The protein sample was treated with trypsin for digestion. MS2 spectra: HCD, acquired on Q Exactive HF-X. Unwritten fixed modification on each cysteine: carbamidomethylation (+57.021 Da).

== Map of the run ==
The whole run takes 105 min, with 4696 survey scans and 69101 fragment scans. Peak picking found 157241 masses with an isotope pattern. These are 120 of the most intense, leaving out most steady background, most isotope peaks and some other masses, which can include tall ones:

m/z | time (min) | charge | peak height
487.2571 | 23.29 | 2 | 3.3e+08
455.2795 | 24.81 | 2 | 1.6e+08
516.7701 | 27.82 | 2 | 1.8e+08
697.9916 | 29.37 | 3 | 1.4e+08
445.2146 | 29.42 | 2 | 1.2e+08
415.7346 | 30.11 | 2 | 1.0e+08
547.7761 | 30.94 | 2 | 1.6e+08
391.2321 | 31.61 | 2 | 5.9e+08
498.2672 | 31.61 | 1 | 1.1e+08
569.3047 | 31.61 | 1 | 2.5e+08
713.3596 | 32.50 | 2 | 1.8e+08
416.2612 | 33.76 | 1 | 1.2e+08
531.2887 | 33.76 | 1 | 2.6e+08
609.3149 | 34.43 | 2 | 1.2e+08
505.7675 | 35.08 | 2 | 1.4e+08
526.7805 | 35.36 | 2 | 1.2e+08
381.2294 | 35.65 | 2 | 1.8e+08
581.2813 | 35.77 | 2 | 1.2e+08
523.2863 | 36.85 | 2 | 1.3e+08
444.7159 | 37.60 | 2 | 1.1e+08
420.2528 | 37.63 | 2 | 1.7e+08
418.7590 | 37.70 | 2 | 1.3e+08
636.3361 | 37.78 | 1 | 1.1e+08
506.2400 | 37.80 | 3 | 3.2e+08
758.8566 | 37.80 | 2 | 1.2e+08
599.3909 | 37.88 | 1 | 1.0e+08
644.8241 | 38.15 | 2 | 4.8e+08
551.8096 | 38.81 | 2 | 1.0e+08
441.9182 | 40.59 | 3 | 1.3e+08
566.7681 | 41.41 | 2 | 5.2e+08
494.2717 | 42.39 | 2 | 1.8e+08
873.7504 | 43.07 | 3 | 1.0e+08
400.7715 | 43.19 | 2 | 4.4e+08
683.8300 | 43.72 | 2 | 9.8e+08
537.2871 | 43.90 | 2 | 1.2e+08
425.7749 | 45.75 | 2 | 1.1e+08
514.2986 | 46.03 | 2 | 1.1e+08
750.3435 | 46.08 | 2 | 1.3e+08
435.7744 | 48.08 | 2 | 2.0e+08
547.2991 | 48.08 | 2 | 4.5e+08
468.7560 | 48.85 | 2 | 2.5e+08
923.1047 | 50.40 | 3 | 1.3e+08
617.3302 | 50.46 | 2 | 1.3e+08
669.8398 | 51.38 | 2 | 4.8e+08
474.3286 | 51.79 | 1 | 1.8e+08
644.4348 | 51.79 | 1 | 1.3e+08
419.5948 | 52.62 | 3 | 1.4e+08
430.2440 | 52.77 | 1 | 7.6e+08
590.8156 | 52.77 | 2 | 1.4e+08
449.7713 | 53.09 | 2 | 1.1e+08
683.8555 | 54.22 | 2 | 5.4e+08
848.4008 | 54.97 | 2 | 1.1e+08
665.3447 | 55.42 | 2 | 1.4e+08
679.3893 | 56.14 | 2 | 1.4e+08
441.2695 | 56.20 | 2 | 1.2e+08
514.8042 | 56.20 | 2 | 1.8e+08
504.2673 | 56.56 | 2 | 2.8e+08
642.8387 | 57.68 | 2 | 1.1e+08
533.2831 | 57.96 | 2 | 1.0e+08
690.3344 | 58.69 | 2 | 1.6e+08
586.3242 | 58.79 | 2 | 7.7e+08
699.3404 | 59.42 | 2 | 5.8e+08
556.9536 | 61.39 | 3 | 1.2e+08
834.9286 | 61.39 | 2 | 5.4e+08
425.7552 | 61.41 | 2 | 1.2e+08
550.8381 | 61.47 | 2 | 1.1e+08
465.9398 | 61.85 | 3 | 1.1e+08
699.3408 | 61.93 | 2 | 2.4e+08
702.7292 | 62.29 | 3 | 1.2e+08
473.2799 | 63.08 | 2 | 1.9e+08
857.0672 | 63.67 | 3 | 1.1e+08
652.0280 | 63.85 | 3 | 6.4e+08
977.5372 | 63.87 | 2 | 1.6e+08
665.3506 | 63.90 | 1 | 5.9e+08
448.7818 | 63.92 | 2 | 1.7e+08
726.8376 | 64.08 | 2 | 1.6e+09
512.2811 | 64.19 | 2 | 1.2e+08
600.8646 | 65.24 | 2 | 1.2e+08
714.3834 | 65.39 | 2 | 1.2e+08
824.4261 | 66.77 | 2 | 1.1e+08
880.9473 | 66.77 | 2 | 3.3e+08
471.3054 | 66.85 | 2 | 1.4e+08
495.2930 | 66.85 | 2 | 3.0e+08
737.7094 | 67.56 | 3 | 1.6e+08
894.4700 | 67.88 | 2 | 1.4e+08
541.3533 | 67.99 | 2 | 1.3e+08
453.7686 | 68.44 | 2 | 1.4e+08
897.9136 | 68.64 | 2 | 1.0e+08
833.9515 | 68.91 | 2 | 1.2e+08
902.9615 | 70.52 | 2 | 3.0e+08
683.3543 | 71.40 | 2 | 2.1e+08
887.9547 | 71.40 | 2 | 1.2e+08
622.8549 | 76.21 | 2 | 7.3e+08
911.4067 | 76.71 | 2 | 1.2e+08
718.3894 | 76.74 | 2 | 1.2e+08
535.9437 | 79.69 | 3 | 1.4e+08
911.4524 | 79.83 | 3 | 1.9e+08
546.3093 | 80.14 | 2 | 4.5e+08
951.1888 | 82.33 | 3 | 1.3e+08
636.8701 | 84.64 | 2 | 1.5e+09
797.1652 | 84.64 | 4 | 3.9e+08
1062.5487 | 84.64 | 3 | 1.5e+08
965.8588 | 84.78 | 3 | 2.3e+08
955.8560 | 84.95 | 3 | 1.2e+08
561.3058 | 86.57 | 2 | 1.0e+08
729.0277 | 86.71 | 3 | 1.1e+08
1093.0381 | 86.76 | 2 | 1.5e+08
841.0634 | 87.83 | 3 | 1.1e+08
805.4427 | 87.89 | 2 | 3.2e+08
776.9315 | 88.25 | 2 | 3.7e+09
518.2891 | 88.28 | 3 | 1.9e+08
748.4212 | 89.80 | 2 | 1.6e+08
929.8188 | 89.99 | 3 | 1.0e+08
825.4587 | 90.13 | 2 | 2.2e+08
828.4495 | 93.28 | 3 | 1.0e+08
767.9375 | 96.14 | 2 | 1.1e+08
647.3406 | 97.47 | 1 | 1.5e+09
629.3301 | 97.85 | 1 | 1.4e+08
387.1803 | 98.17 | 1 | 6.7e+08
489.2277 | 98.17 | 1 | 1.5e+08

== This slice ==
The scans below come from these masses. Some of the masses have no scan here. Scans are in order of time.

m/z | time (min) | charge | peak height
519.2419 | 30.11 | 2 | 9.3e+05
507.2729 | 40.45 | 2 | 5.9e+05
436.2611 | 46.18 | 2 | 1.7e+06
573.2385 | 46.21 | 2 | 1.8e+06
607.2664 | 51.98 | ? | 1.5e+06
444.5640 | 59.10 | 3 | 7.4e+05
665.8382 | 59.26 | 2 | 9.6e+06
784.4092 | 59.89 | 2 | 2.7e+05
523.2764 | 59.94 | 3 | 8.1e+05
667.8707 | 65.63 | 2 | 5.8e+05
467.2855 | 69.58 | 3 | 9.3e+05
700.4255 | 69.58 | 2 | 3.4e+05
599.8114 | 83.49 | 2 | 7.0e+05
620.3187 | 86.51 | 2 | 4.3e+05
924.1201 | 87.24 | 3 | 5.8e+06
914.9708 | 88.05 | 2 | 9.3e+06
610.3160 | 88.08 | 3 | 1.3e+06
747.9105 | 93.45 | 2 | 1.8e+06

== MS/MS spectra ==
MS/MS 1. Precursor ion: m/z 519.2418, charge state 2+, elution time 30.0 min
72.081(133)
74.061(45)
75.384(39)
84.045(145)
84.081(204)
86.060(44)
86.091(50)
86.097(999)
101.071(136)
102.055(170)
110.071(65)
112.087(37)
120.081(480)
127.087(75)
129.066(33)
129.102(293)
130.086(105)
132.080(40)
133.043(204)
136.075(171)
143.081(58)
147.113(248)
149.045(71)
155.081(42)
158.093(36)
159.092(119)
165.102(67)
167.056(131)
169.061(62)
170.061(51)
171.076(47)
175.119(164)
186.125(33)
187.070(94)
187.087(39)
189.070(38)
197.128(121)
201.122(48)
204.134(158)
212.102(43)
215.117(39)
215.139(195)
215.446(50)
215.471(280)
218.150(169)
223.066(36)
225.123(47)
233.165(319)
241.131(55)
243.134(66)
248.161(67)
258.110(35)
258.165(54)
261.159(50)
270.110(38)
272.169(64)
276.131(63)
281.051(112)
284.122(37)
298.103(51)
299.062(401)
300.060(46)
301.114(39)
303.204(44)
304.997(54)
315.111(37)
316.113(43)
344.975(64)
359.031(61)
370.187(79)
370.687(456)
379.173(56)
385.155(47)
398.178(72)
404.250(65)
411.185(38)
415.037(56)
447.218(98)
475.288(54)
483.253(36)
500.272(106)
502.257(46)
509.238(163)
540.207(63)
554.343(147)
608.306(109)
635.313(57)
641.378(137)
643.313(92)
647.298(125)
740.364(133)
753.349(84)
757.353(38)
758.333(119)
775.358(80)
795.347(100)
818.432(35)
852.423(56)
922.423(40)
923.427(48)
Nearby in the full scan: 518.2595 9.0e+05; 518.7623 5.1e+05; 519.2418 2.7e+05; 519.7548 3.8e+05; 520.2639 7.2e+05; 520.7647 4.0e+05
Fragment annotation:
147.113,y1
204.134,y2
303.204,y3
404.250,y4
475.288,y5
635.313,y6
795.347,y7
398.178,y7 2+
243.134,b2
129.102,y1-H2O
130.086,y1-NH3
186.125,y2-H2O
225.123,b2-H2O
385.155,b3-H2O
102.055,a1
215.139,a2
72.081,V immonium
74.061,T immonium
84.045,E-H2O immonium
84.081,K-NH3 immonium
86.097,L/I immonium
133.043,C(cam) immonium
Rank 1: ELCCATVGK
Confidence: 0.99

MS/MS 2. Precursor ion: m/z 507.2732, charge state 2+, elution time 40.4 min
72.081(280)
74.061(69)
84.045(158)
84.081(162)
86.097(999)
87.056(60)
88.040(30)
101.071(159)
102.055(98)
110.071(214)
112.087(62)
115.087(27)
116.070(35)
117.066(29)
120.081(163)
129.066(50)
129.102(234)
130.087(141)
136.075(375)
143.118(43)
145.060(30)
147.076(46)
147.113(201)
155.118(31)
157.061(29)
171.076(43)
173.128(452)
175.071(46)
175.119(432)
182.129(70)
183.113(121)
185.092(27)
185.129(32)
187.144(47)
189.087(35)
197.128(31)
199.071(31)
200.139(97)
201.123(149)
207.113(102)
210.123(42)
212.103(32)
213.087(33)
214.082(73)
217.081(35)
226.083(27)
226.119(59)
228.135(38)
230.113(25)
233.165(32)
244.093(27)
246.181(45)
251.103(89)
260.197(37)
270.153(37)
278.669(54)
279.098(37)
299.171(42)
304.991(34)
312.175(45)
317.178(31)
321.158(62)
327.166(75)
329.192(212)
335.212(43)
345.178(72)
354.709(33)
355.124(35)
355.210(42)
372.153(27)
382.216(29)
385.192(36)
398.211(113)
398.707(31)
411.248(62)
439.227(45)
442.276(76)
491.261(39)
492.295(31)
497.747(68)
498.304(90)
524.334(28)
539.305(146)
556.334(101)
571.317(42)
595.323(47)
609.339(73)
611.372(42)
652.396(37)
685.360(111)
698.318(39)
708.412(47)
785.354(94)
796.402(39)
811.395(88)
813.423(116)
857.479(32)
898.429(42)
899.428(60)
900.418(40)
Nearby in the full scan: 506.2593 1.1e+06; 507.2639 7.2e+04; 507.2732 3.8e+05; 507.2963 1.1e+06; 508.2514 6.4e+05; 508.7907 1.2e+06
Fragment annotation:
175.119,y1
329.192,y3
442.276,y4
571.317,y5
813.423,y7
201.123,b2
398.211,y7-H2O 2+
183.113,b2-H2O
173.128,a2
372.153,internal-QNE
84.045,E-H2O immonium
86.097,L/I immonium
87.056,N immonium
101.071,Q immonium
102.055,E immonium
112.087,R-NH3 immonium
Rank 1: SIQNELPGR
Confidence: 0.70

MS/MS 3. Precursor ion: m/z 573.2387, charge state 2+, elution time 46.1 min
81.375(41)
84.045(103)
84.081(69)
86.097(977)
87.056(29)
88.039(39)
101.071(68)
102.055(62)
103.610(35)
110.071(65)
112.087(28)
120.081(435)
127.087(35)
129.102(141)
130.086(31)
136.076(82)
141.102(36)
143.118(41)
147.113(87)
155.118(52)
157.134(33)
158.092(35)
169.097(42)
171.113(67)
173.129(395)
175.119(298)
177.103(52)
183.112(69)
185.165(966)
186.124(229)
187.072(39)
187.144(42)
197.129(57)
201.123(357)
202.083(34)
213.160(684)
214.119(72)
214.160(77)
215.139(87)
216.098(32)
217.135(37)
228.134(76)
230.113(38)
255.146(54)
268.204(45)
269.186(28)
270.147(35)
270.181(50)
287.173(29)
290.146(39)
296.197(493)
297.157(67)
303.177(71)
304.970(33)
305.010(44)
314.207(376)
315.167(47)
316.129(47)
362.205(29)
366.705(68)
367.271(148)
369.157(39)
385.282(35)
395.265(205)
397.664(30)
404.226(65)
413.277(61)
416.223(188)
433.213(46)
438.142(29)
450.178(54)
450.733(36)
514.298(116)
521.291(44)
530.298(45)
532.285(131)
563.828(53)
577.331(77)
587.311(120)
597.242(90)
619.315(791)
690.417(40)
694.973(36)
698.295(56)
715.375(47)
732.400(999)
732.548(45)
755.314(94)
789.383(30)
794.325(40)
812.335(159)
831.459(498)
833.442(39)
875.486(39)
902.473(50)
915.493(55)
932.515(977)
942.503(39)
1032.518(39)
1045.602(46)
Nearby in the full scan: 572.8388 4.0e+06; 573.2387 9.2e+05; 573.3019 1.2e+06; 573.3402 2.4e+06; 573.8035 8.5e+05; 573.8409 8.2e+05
Fragment annotation:
175.119,y1
290.146,y2
450.178,y3
597.242,y4
698.295,y5
755.314,y6
812.335,y7
187.072,b2
158.092,y1-NH3
369.157,y6-H2O 2+
794.325,y7-H2O
397.664,y7-H2O 2+
316.129,b3-H2O
102.055,a1
84.045,E-H2O immonium
88.039,D immonium
112.087,R-NH3 immonium
120.081,F immonium
Rank 1: EGFGGTFCDR
Confidence: 0.90
Probably mixed in: LGGSPFGPAGTGK [z=2] - y1 147.113, b2 171.113, b3 228.134, b4 315.167, y4 362.205, y7 587.311, y12 1032.518

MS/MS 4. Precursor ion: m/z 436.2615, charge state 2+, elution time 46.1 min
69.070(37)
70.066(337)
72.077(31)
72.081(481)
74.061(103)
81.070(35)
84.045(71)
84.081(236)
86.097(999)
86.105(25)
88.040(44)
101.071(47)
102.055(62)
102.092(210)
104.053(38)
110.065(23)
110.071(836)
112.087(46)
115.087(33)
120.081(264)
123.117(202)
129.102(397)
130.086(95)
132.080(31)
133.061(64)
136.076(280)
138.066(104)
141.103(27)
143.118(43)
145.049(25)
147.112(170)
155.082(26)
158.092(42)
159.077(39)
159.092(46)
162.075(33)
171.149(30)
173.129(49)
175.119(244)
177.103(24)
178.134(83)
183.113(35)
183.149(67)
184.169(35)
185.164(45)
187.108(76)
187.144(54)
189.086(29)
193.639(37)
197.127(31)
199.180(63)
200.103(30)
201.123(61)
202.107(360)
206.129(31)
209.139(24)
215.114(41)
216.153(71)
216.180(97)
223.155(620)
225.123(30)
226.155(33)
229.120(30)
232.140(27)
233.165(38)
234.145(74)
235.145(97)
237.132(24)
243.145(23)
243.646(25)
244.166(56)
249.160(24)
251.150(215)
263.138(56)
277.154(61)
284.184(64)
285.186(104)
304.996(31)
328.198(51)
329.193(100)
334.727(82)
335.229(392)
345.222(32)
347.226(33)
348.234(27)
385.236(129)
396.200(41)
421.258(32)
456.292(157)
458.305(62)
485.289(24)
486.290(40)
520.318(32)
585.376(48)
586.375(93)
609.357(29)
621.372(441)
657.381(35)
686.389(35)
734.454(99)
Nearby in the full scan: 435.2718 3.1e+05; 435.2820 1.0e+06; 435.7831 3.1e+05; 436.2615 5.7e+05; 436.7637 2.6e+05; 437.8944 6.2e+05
Fragment annotation:
175.119,y1
232.140,y2
345.222,y3
458.305,y4
621.372,y5
734.454,y6
251.150,b2
158.092,y1-NH3
215.114,y2-NH3
328.198,y3-NH3
396.200,b3-H2O
223.155,a2
86.097,L/I immonium
110.071,H immonium
112.087,R-NH3 immonium
136.076,Y immonium
Rank 1: HIYLLGR
Confidence: 0.98

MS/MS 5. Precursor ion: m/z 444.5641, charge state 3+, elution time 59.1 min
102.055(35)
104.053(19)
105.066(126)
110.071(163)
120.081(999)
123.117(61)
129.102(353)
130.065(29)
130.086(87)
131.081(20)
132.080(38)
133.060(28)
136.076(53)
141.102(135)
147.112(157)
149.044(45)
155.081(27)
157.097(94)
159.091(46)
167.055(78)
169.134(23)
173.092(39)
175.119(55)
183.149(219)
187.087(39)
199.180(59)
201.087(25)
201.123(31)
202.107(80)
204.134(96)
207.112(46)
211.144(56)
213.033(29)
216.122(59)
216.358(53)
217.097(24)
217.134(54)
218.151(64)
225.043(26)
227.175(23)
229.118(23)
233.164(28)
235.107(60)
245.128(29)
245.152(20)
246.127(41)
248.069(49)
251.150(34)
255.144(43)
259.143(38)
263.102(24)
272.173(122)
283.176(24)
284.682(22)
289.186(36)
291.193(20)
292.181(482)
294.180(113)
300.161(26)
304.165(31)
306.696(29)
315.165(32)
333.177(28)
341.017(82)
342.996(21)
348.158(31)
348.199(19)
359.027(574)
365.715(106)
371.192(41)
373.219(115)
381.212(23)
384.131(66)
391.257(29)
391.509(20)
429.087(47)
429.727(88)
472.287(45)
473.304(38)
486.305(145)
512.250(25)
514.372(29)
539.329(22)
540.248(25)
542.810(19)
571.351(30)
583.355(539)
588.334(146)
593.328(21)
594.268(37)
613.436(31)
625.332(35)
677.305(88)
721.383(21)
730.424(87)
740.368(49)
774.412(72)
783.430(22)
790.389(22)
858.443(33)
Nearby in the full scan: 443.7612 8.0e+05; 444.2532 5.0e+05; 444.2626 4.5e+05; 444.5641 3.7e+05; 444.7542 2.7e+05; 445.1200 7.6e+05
Fragment annotation:
147.112,y1
204.134,y2
333.177,y3
593.328,y5
721.383,y6
858.443,y7
429.727,y7 2+
542.810,y9 2+
248.069,b2
129.102,y1-H2O
130.086,y1-NH3
315.165,y3-H2O
102.055,E immonium
110.071,H immonium
120.081,F immonium
Rank 1: SCLLHQFIEGK
Confidence: 0.99

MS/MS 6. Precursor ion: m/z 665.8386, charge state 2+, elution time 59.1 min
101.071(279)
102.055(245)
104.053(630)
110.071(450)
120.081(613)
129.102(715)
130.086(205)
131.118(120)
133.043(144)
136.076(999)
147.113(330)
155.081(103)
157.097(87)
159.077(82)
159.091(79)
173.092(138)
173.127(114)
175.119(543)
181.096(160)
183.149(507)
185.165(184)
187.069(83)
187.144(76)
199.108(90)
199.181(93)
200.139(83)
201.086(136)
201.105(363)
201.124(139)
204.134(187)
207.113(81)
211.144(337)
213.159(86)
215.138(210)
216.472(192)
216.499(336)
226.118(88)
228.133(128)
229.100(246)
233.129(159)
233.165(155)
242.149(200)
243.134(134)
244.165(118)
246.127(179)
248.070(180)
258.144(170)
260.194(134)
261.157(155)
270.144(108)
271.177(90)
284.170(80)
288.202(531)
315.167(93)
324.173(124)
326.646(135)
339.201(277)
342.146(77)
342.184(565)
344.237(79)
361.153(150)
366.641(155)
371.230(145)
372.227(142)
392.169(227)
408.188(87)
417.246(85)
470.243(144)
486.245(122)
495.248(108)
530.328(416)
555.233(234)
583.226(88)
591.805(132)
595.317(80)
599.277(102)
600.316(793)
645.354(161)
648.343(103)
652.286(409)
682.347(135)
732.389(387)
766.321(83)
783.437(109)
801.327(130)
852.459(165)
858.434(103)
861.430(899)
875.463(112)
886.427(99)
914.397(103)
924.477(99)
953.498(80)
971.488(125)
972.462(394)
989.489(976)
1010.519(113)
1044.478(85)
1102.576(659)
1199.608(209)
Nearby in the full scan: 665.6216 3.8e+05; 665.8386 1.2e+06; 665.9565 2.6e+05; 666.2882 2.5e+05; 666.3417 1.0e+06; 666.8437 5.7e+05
Fragment annotation:
175.119,y1
288.202,y2
417.246,y3
530.328,y4
645.354,y5
732.389,y6
861.430,y7
989.489,y8
495.248,y8 2+
1102.576,y9
600.316,y10 2+
229.100,b2
342.184,b3
470.243,b4
271.177,y2-NH3
972.462,y8-NH3
486.245,y8-H2O 2+
591.805,y10-NH3 2+
324.173,b3-H2O
201.105,a2
339.201,internal-PLQ
101.071,Q immonium
102.055,E immonium
104.053,M immonium
Rank 1: MPLQESDIEIR
Confidence: 0.99

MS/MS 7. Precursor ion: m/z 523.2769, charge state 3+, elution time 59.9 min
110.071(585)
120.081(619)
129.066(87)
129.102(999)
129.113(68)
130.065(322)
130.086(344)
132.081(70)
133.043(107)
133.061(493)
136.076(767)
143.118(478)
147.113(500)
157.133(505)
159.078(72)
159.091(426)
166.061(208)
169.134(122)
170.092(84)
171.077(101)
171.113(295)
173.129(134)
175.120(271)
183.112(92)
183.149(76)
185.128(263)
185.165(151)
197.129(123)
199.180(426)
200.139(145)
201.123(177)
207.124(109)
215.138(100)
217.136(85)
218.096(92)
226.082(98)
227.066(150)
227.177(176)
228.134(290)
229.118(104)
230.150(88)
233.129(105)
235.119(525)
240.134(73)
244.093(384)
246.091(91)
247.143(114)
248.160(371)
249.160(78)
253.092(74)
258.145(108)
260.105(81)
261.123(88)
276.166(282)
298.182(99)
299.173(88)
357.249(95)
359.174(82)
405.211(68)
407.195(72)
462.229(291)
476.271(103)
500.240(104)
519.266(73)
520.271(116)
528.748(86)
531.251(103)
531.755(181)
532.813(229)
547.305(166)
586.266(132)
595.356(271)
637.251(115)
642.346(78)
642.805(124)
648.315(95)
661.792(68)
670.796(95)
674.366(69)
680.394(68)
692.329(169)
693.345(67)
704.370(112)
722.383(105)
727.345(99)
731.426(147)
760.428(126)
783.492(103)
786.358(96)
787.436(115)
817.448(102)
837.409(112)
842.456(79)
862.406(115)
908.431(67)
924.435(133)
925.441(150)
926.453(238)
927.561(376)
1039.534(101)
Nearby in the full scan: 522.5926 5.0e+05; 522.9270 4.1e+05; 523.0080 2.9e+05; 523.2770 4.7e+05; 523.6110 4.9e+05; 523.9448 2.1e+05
Fragment annotation:
147.113,y1
248.160,y2
476.271,y4
547.305,y5
731.426,y7
927.561,y9
532.813,y10 2+
244.093,b2
908.431,b8
129.102,y1-H2O
130.086,y1-NH3
230.150,y2-H2O
226.082,b2-H2O
227.066,b2-NH3
110.071,H immonium
136.076,Y immonium
Rank 1: DQYPHPVAIALDTK
Confidence: 0.99

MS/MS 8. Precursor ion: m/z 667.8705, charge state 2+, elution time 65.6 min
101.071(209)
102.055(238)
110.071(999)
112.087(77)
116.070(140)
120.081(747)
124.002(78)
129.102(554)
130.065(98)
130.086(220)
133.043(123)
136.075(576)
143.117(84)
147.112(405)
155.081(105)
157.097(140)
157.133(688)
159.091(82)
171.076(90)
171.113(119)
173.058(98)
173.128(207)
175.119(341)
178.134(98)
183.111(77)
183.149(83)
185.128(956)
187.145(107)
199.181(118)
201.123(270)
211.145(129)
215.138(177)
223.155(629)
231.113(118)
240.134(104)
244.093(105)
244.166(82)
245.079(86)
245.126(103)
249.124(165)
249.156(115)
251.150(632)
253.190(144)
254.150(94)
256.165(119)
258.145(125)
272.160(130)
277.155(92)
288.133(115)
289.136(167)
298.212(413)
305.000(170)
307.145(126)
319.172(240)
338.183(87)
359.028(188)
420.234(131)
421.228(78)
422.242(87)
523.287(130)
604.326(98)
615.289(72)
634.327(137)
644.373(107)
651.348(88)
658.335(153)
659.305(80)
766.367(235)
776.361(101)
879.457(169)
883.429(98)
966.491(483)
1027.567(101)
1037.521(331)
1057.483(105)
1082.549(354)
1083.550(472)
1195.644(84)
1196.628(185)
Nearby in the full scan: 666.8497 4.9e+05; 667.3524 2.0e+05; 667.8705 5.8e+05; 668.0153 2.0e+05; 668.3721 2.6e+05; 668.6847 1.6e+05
Fragment annotation:
147.112,y1
422.242,y3
523.287,y4
651.348,y5
766.367,y6
879.457,y7
966.491,y8
1037.521,y9
185.128,b2
298.212,b3
129.102,y1-H2O
130.086,y1-NH3
277.155,y2-NH3
634.327,y5-NH3
157.133,a2
254.150,internal-LAS-H2O
272.160,internal-LAS
101.071,Q immonium
120.081,F immonium
Rank 1: ALLASIDQTQFK
Confidence: 0.99

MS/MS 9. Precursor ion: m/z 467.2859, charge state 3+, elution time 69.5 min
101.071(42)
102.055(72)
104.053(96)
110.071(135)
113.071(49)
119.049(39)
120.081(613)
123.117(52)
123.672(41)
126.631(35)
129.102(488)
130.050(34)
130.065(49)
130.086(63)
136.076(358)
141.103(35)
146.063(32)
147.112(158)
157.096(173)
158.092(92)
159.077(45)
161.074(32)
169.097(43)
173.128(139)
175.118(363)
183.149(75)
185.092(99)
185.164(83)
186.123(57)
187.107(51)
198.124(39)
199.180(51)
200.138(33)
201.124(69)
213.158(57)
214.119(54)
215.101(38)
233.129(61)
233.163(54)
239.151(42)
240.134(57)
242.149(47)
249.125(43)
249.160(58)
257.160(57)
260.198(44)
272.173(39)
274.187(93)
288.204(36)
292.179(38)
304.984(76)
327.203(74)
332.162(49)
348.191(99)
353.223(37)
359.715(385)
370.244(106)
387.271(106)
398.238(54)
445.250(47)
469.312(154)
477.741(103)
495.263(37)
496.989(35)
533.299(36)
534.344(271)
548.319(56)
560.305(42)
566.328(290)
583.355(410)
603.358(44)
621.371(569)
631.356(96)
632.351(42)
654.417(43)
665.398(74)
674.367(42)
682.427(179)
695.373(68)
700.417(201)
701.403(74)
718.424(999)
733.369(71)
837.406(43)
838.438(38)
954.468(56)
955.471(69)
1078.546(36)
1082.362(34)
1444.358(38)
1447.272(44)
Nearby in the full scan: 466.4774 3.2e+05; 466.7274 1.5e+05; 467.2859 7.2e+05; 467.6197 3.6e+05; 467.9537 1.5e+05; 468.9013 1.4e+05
Fragment annotation:
175.118,y1
274.187,y2
387.271,y3
534.344,y4
621.371,y5
718.424,y6
359.715,y6 2+
257.160,b2
370.244,b3
469.312,b4
583.355,b5
292.179,b5 2+
682.427,b6
158.092,y1-NH3
603.358,y5-H2O
700.417,y6-H2O
701.403,y6-NH3
239.151,b2-H2O
240.134,b2-NH3
120.081,b2-H2O 2+
566.328,b5-NH3
665.398,b6-NH3
157.096,internal-PS-CO
185.092,internal-PS
185.164,internal-LV-CO
186.123,internal-VN-CO
213.158,internal-LV
214.119,internal-VN
242.149,internal-QL
327.203,internal-LVN
332.162,internal-PSF
348.191,internal-SFI
101.071,Q immonium
Rank 1: KQLVNVPSFIVR
Confidence: 0.99

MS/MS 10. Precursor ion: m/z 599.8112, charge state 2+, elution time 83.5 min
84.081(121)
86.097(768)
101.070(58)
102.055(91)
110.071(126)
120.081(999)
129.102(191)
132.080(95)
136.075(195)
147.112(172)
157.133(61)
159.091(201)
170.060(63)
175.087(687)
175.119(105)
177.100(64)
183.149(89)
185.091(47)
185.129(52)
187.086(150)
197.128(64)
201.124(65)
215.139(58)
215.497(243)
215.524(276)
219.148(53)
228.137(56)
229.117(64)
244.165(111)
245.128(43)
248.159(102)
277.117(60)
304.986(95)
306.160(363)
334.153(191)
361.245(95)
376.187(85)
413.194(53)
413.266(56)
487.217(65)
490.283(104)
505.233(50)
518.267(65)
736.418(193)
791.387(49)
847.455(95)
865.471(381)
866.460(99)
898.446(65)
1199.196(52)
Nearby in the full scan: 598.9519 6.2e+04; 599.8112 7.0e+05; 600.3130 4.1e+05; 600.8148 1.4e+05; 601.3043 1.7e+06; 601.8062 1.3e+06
Fragment annotation:
147.112,y1
248.159,y2
361.245,y3
490.283,y4
736.418,y6
865.471,y7
334.153,b2
129.102,y1-H2O
847.455,y7-H2O
306.160,a2
197.128,internal-LT-H2O
201.124,internal-VE-CO
215.139,internal-LT
229.117,internal-VE
277.117,internal-EF
376.187,internal-EFV
84.081,K-NH3 immonium
86.097,L/I immonium
102.055,E immonium
120.081,F immonium
159.091,W immonium
Rank 1: FWEFVELTK
Confidence: 0.95

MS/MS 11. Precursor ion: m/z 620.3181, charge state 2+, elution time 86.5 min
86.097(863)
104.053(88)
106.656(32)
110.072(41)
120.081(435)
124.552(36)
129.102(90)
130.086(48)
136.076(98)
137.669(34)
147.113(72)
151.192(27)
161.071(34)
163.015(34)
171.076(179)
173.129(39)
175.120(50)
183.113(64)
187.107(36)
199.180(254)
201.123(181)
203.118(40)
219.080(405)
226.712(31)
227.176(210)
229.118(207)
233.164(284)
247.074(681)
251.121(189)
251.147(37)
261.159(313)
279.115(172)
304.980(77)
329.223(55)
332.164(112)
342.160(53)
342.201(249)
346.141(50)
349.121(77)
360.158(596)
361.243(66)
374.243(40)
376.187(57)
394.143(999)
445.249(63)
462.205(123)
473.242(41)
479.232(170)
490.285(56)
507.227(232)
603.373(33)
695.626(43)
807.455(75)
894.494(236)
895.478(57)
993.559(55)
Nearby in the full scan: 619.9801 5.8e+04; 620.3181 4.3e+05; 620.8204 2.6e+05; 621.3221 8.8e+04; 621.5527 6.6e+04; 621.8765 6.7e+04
Fragment annotation:
147.113,y1
361.243,y3
490.285,y4
603.373,y5
807.455,y7
894.494,y8
993.559,y9
247.074,b2
346.141,b3
129.102,y1-H2O
130.086,y1-NH3
219.080,a2
86.097,L/I immonium
104.053,M immonium
120.081,F immonium
Rank 1: DMVSGFLETIK
Confidence: 0.99

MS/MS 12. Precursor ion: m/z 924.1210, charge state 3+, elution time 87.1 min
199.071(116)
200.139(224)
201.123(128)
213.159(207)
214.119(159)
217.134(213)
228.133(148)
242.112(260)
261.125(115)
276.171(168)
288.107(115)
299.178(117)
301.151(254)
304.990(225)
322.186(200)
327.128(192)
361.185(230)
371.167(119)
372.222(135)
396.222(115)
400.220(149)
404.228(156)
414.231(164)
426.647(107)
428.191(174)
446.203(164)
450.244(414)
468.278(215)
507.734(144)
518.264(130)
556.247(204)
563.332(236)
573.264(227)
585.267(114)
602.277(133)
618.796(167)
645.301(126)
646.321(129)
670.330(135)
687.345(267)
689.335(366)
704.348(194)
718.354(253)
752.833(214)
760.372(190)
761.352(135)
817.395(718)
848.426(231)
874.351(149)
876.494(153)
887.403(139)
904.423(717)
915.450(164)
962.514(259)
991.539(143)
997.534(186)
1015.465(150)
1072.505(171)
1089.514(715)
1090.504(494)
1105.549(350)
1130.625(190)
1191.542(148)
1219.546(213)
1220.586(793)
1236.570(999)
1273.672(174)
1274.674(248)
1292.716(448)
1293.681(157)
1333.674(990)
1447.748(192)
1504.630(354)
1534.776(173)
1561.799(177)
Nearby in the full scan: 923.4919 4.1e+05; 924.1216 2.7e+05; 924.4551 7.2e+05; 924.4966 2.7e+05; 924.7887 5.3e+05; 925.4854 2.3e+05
Fragment annotation:
404.228,y3
518.264,y4
689.335,y6
760.372,y7
817.395,y8
904.423,y9
1089.514,y11
1236.570,y12
618.796,y12 2+
242.112,b3
446.203,b5
687.345,b7
962.514,b9
718.354,b13 2+
1534.776,b14
200.139,y2-H2O
201.123,y2-NH3
887.403,y9-NH3
1015.465,y10-NH3
507.734,y10-H2O 2+
1219.546,y12-NH3
371.167,b4-H2O
428.191,b5-H2O
556.247,b6-H2O
670.330,b7-NH3
214.119,a3
327.128,internal-PDN
361.185,internal-NFV
573.264,internal-PDNFV
Rank 1: SGPFGQIFKPDNFVFGQSGAGNNWAK
Confidence: 0.99

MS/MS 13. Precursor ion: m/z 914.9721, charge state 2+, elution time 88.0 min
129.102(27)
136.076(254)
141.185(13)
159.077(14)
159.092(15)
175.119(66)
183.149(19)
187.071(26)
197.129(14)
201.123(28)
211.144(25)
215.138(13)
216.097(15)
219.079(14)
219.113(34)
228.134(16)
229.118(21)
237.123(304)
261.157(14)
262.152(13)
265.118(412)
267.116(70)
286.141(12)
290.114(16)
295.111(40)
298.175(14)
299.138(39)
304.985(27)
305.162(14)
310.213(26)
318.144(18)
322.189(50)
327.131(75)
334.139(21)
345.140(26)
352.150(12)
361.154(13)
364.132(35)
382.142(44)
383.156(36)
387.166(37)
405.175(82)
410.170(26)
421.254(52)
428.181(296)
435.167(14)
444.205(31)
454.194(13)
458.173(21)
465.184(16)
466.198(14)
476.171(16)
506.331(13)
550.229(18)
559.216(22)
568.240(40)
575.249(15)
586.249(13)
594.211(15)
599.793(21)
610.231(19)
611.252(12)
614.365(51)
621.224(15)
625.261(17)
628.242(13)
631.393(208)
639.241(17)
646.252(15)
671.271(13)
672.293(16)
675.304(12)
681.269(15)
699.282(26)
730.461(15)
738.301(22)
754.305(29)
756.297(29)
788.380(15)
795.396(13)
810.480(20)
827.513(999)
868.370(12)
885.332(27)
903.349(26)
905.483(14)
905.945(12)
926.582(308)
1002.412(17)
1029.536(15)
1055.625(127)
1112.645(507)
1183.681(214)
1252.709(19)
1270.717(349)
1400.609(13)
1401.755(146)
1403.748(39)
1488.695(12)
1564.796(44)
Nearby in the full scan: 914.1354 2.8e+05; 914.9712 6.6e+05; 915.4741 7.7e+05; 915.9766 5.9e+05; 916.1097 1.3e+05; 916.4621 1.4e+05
Fragment annotation:
175.119,y1
322.189,y2
421.254,y3
631.393,y5
730.461,y6
827.513,y7
926.582,y8
1055.625,y9
1112.645,y10
1183.681,y11
1270.717,y12
1401.755,y13
265.118,b2
428.181,b3
559.216,b4
646.252,b5
903.349,b8
1002.412,b9
305.162,y2-NH3
614.365,y5-NH3
810.480,y7-NH3
1252.709,y12-H2O
410.170,b3-H2O
628.242,b5-H2O
699.282,b6-H2O
756.297,b7-H2O
237.123,a2
159.077,internal-SA
183.149,internal-PI-CO
187.071,internal-GE
197.129,internal-VP
201.123,internal-EV-CO
211.144,internal-PI
216.097,internal-SAG
219.079,internal-MS
229.118,internal-EV
267.116,internal-YM-CO
286.141,internal-GEV
290.114,internal-MSA
295.111,internal-YM
299.138,internal-YY-CO
310.213,internal-VPI
327.131,internal-YY
345.140,internal-SAGE
364.132,internal-YMS-H2O
382.142,internal-YMS
458.173,internal-YYM
506.331,internal-PVPIV
136.076,Y immonium
Rank 1: TYYMSAGEVPVPIVFR
Confidence: 0.99

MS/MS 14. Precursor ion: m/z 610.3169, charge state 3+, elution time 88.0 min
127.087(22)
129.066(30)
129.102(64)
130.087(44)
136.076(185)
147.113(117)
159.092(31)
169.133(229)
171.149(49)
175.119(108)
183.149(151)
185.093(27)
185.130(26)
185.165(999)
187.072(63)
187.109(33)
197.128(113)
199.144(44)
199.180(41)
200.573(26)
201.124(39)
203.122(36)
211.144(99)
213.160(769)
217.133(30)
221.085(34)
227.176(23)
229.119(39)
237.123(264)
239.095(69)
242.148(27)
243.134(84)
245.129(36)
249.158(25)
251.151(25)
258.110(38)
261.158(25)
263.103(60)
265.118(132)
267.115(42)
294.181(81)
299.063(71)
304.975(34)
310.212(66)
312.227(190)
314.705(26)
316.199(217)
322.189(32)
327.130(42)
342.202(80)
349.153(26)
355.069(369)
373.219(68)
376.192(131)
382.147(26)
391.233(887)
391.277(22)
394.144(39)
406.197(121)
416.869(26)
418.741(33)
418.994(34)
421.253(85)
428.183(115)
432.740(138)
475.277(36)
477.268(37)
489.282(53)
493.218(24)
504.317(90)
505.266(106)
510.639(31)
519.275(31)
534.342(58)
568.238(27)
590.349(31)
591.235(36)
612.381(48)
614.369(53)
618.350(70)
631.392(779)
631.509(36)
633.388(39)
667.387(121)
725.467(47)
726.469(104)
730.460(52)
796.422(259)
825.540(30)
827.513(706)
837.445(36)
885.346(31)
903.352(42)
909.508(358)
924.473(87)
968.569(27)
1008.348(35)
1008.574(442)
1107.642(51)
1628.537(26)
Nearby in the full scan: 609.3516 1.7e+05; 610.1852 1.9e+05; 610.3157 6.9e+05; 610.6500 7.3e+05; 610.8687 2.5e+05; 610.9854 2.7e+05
The same neutral mass as scan 13, at another charge and at about the same time. Recurring here: that scan's b3, b8, y1, y2, y3, y5, y6 and y7.
Fragment annotation:
175.119,y1
322.189,y2
421.253,y3
534.342,y4
631.392,y5
316.199,y5 2+
730.460,y6
827.513,y7
265.118,b2
428.183,b3
903.352,b8
614.369,y5-NH3
885.346,b8-H2O
237.123,a2
258.110,internal-AGE
294.181,internal-PVP
310.212,internal-VPI
136.076,Y immonium
Rank 1: TYYMSAGEVPVPIVFR
Confidence: 0.99

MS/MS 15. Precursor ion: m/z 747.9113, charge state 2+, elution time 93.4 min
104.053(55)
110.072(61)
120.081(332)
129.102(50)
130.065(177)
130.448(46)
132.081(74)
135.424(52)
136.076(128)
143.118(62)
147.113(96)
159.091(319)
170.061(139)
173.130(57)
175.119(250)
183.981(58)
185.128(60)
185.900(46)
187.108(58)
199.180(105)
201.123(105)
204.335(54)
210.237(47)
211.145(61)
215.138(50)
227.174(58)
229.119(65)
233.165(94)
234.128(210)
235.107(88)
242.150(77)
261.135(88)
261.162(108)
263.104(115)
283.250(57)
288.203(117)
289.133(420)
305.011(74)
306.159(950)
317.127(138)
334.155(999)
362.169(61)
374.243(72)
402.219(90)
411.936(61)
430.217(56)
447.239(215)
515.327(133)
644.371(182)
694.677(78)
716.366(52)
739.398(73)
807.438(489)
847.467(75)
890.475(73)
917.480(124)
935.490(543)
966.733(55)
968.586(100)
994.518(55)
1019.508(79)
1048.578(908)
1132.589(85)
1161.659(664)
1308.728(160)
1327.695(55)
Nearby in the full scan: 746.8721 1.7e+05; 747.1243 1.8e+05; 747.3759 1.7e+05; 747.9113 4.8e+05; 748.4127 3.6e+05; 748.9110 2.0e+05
Fragment annotation:
175.119,y1
288.203,y2
515.327,y4
644.371,y5
807.438,y6
935.490,y7
1048.578,y8
1161.659,y9
1308.728,y10
334.155,b2
447.239,b3
917.480,y7-H2O
306.159,a2
739.398,parent-NH3 2+
199.180,internal-IL-CO
227.174,internal-IL
242.150,internal-LQ
374.243,internal-FIL
120.081,F immonium
136.076,Y immonium
159.091,W immonium
Rank 1: WFILQYENLLR
Confidence: 0.95

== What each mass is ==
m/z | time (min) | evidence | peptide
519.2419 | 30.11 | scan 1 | ELCCATVGK
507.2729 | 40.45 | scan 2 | SIQNELPGR (uncertain)
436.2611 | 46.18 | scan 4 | HIYLLGR
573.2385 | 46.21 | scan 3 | EGFGGTFCDR
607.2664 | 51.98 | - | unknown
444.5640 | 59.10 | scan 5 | SCLLHQFIEGK
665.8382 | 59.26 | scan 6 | MPLQESDIEIR
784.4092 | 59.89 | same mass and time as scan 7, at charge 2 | DQYPHPVAIALDTK
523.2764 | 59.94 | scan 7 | DQYPHPVAIALDTK
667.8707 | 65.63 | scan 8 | ALLASIDQTQFK
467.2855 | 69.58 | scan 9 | KQLVNVPSFIVR
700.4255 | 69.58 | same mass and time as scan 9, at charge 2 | KQLVNVPSFIVR
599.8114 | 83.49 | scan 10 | FWEFVELTK
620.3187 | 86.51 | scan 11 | DMVSGFLETIK
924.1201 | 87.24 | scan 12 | SGPFGQIFKPDNFVFGQSGAGNNWAK
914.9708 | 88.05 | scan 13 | TYYMSAGEVPVPIVFR
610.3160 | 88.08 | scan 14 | TYYMSAGEVPVPIVFR
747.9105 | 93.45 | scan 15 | WFILQYENLLR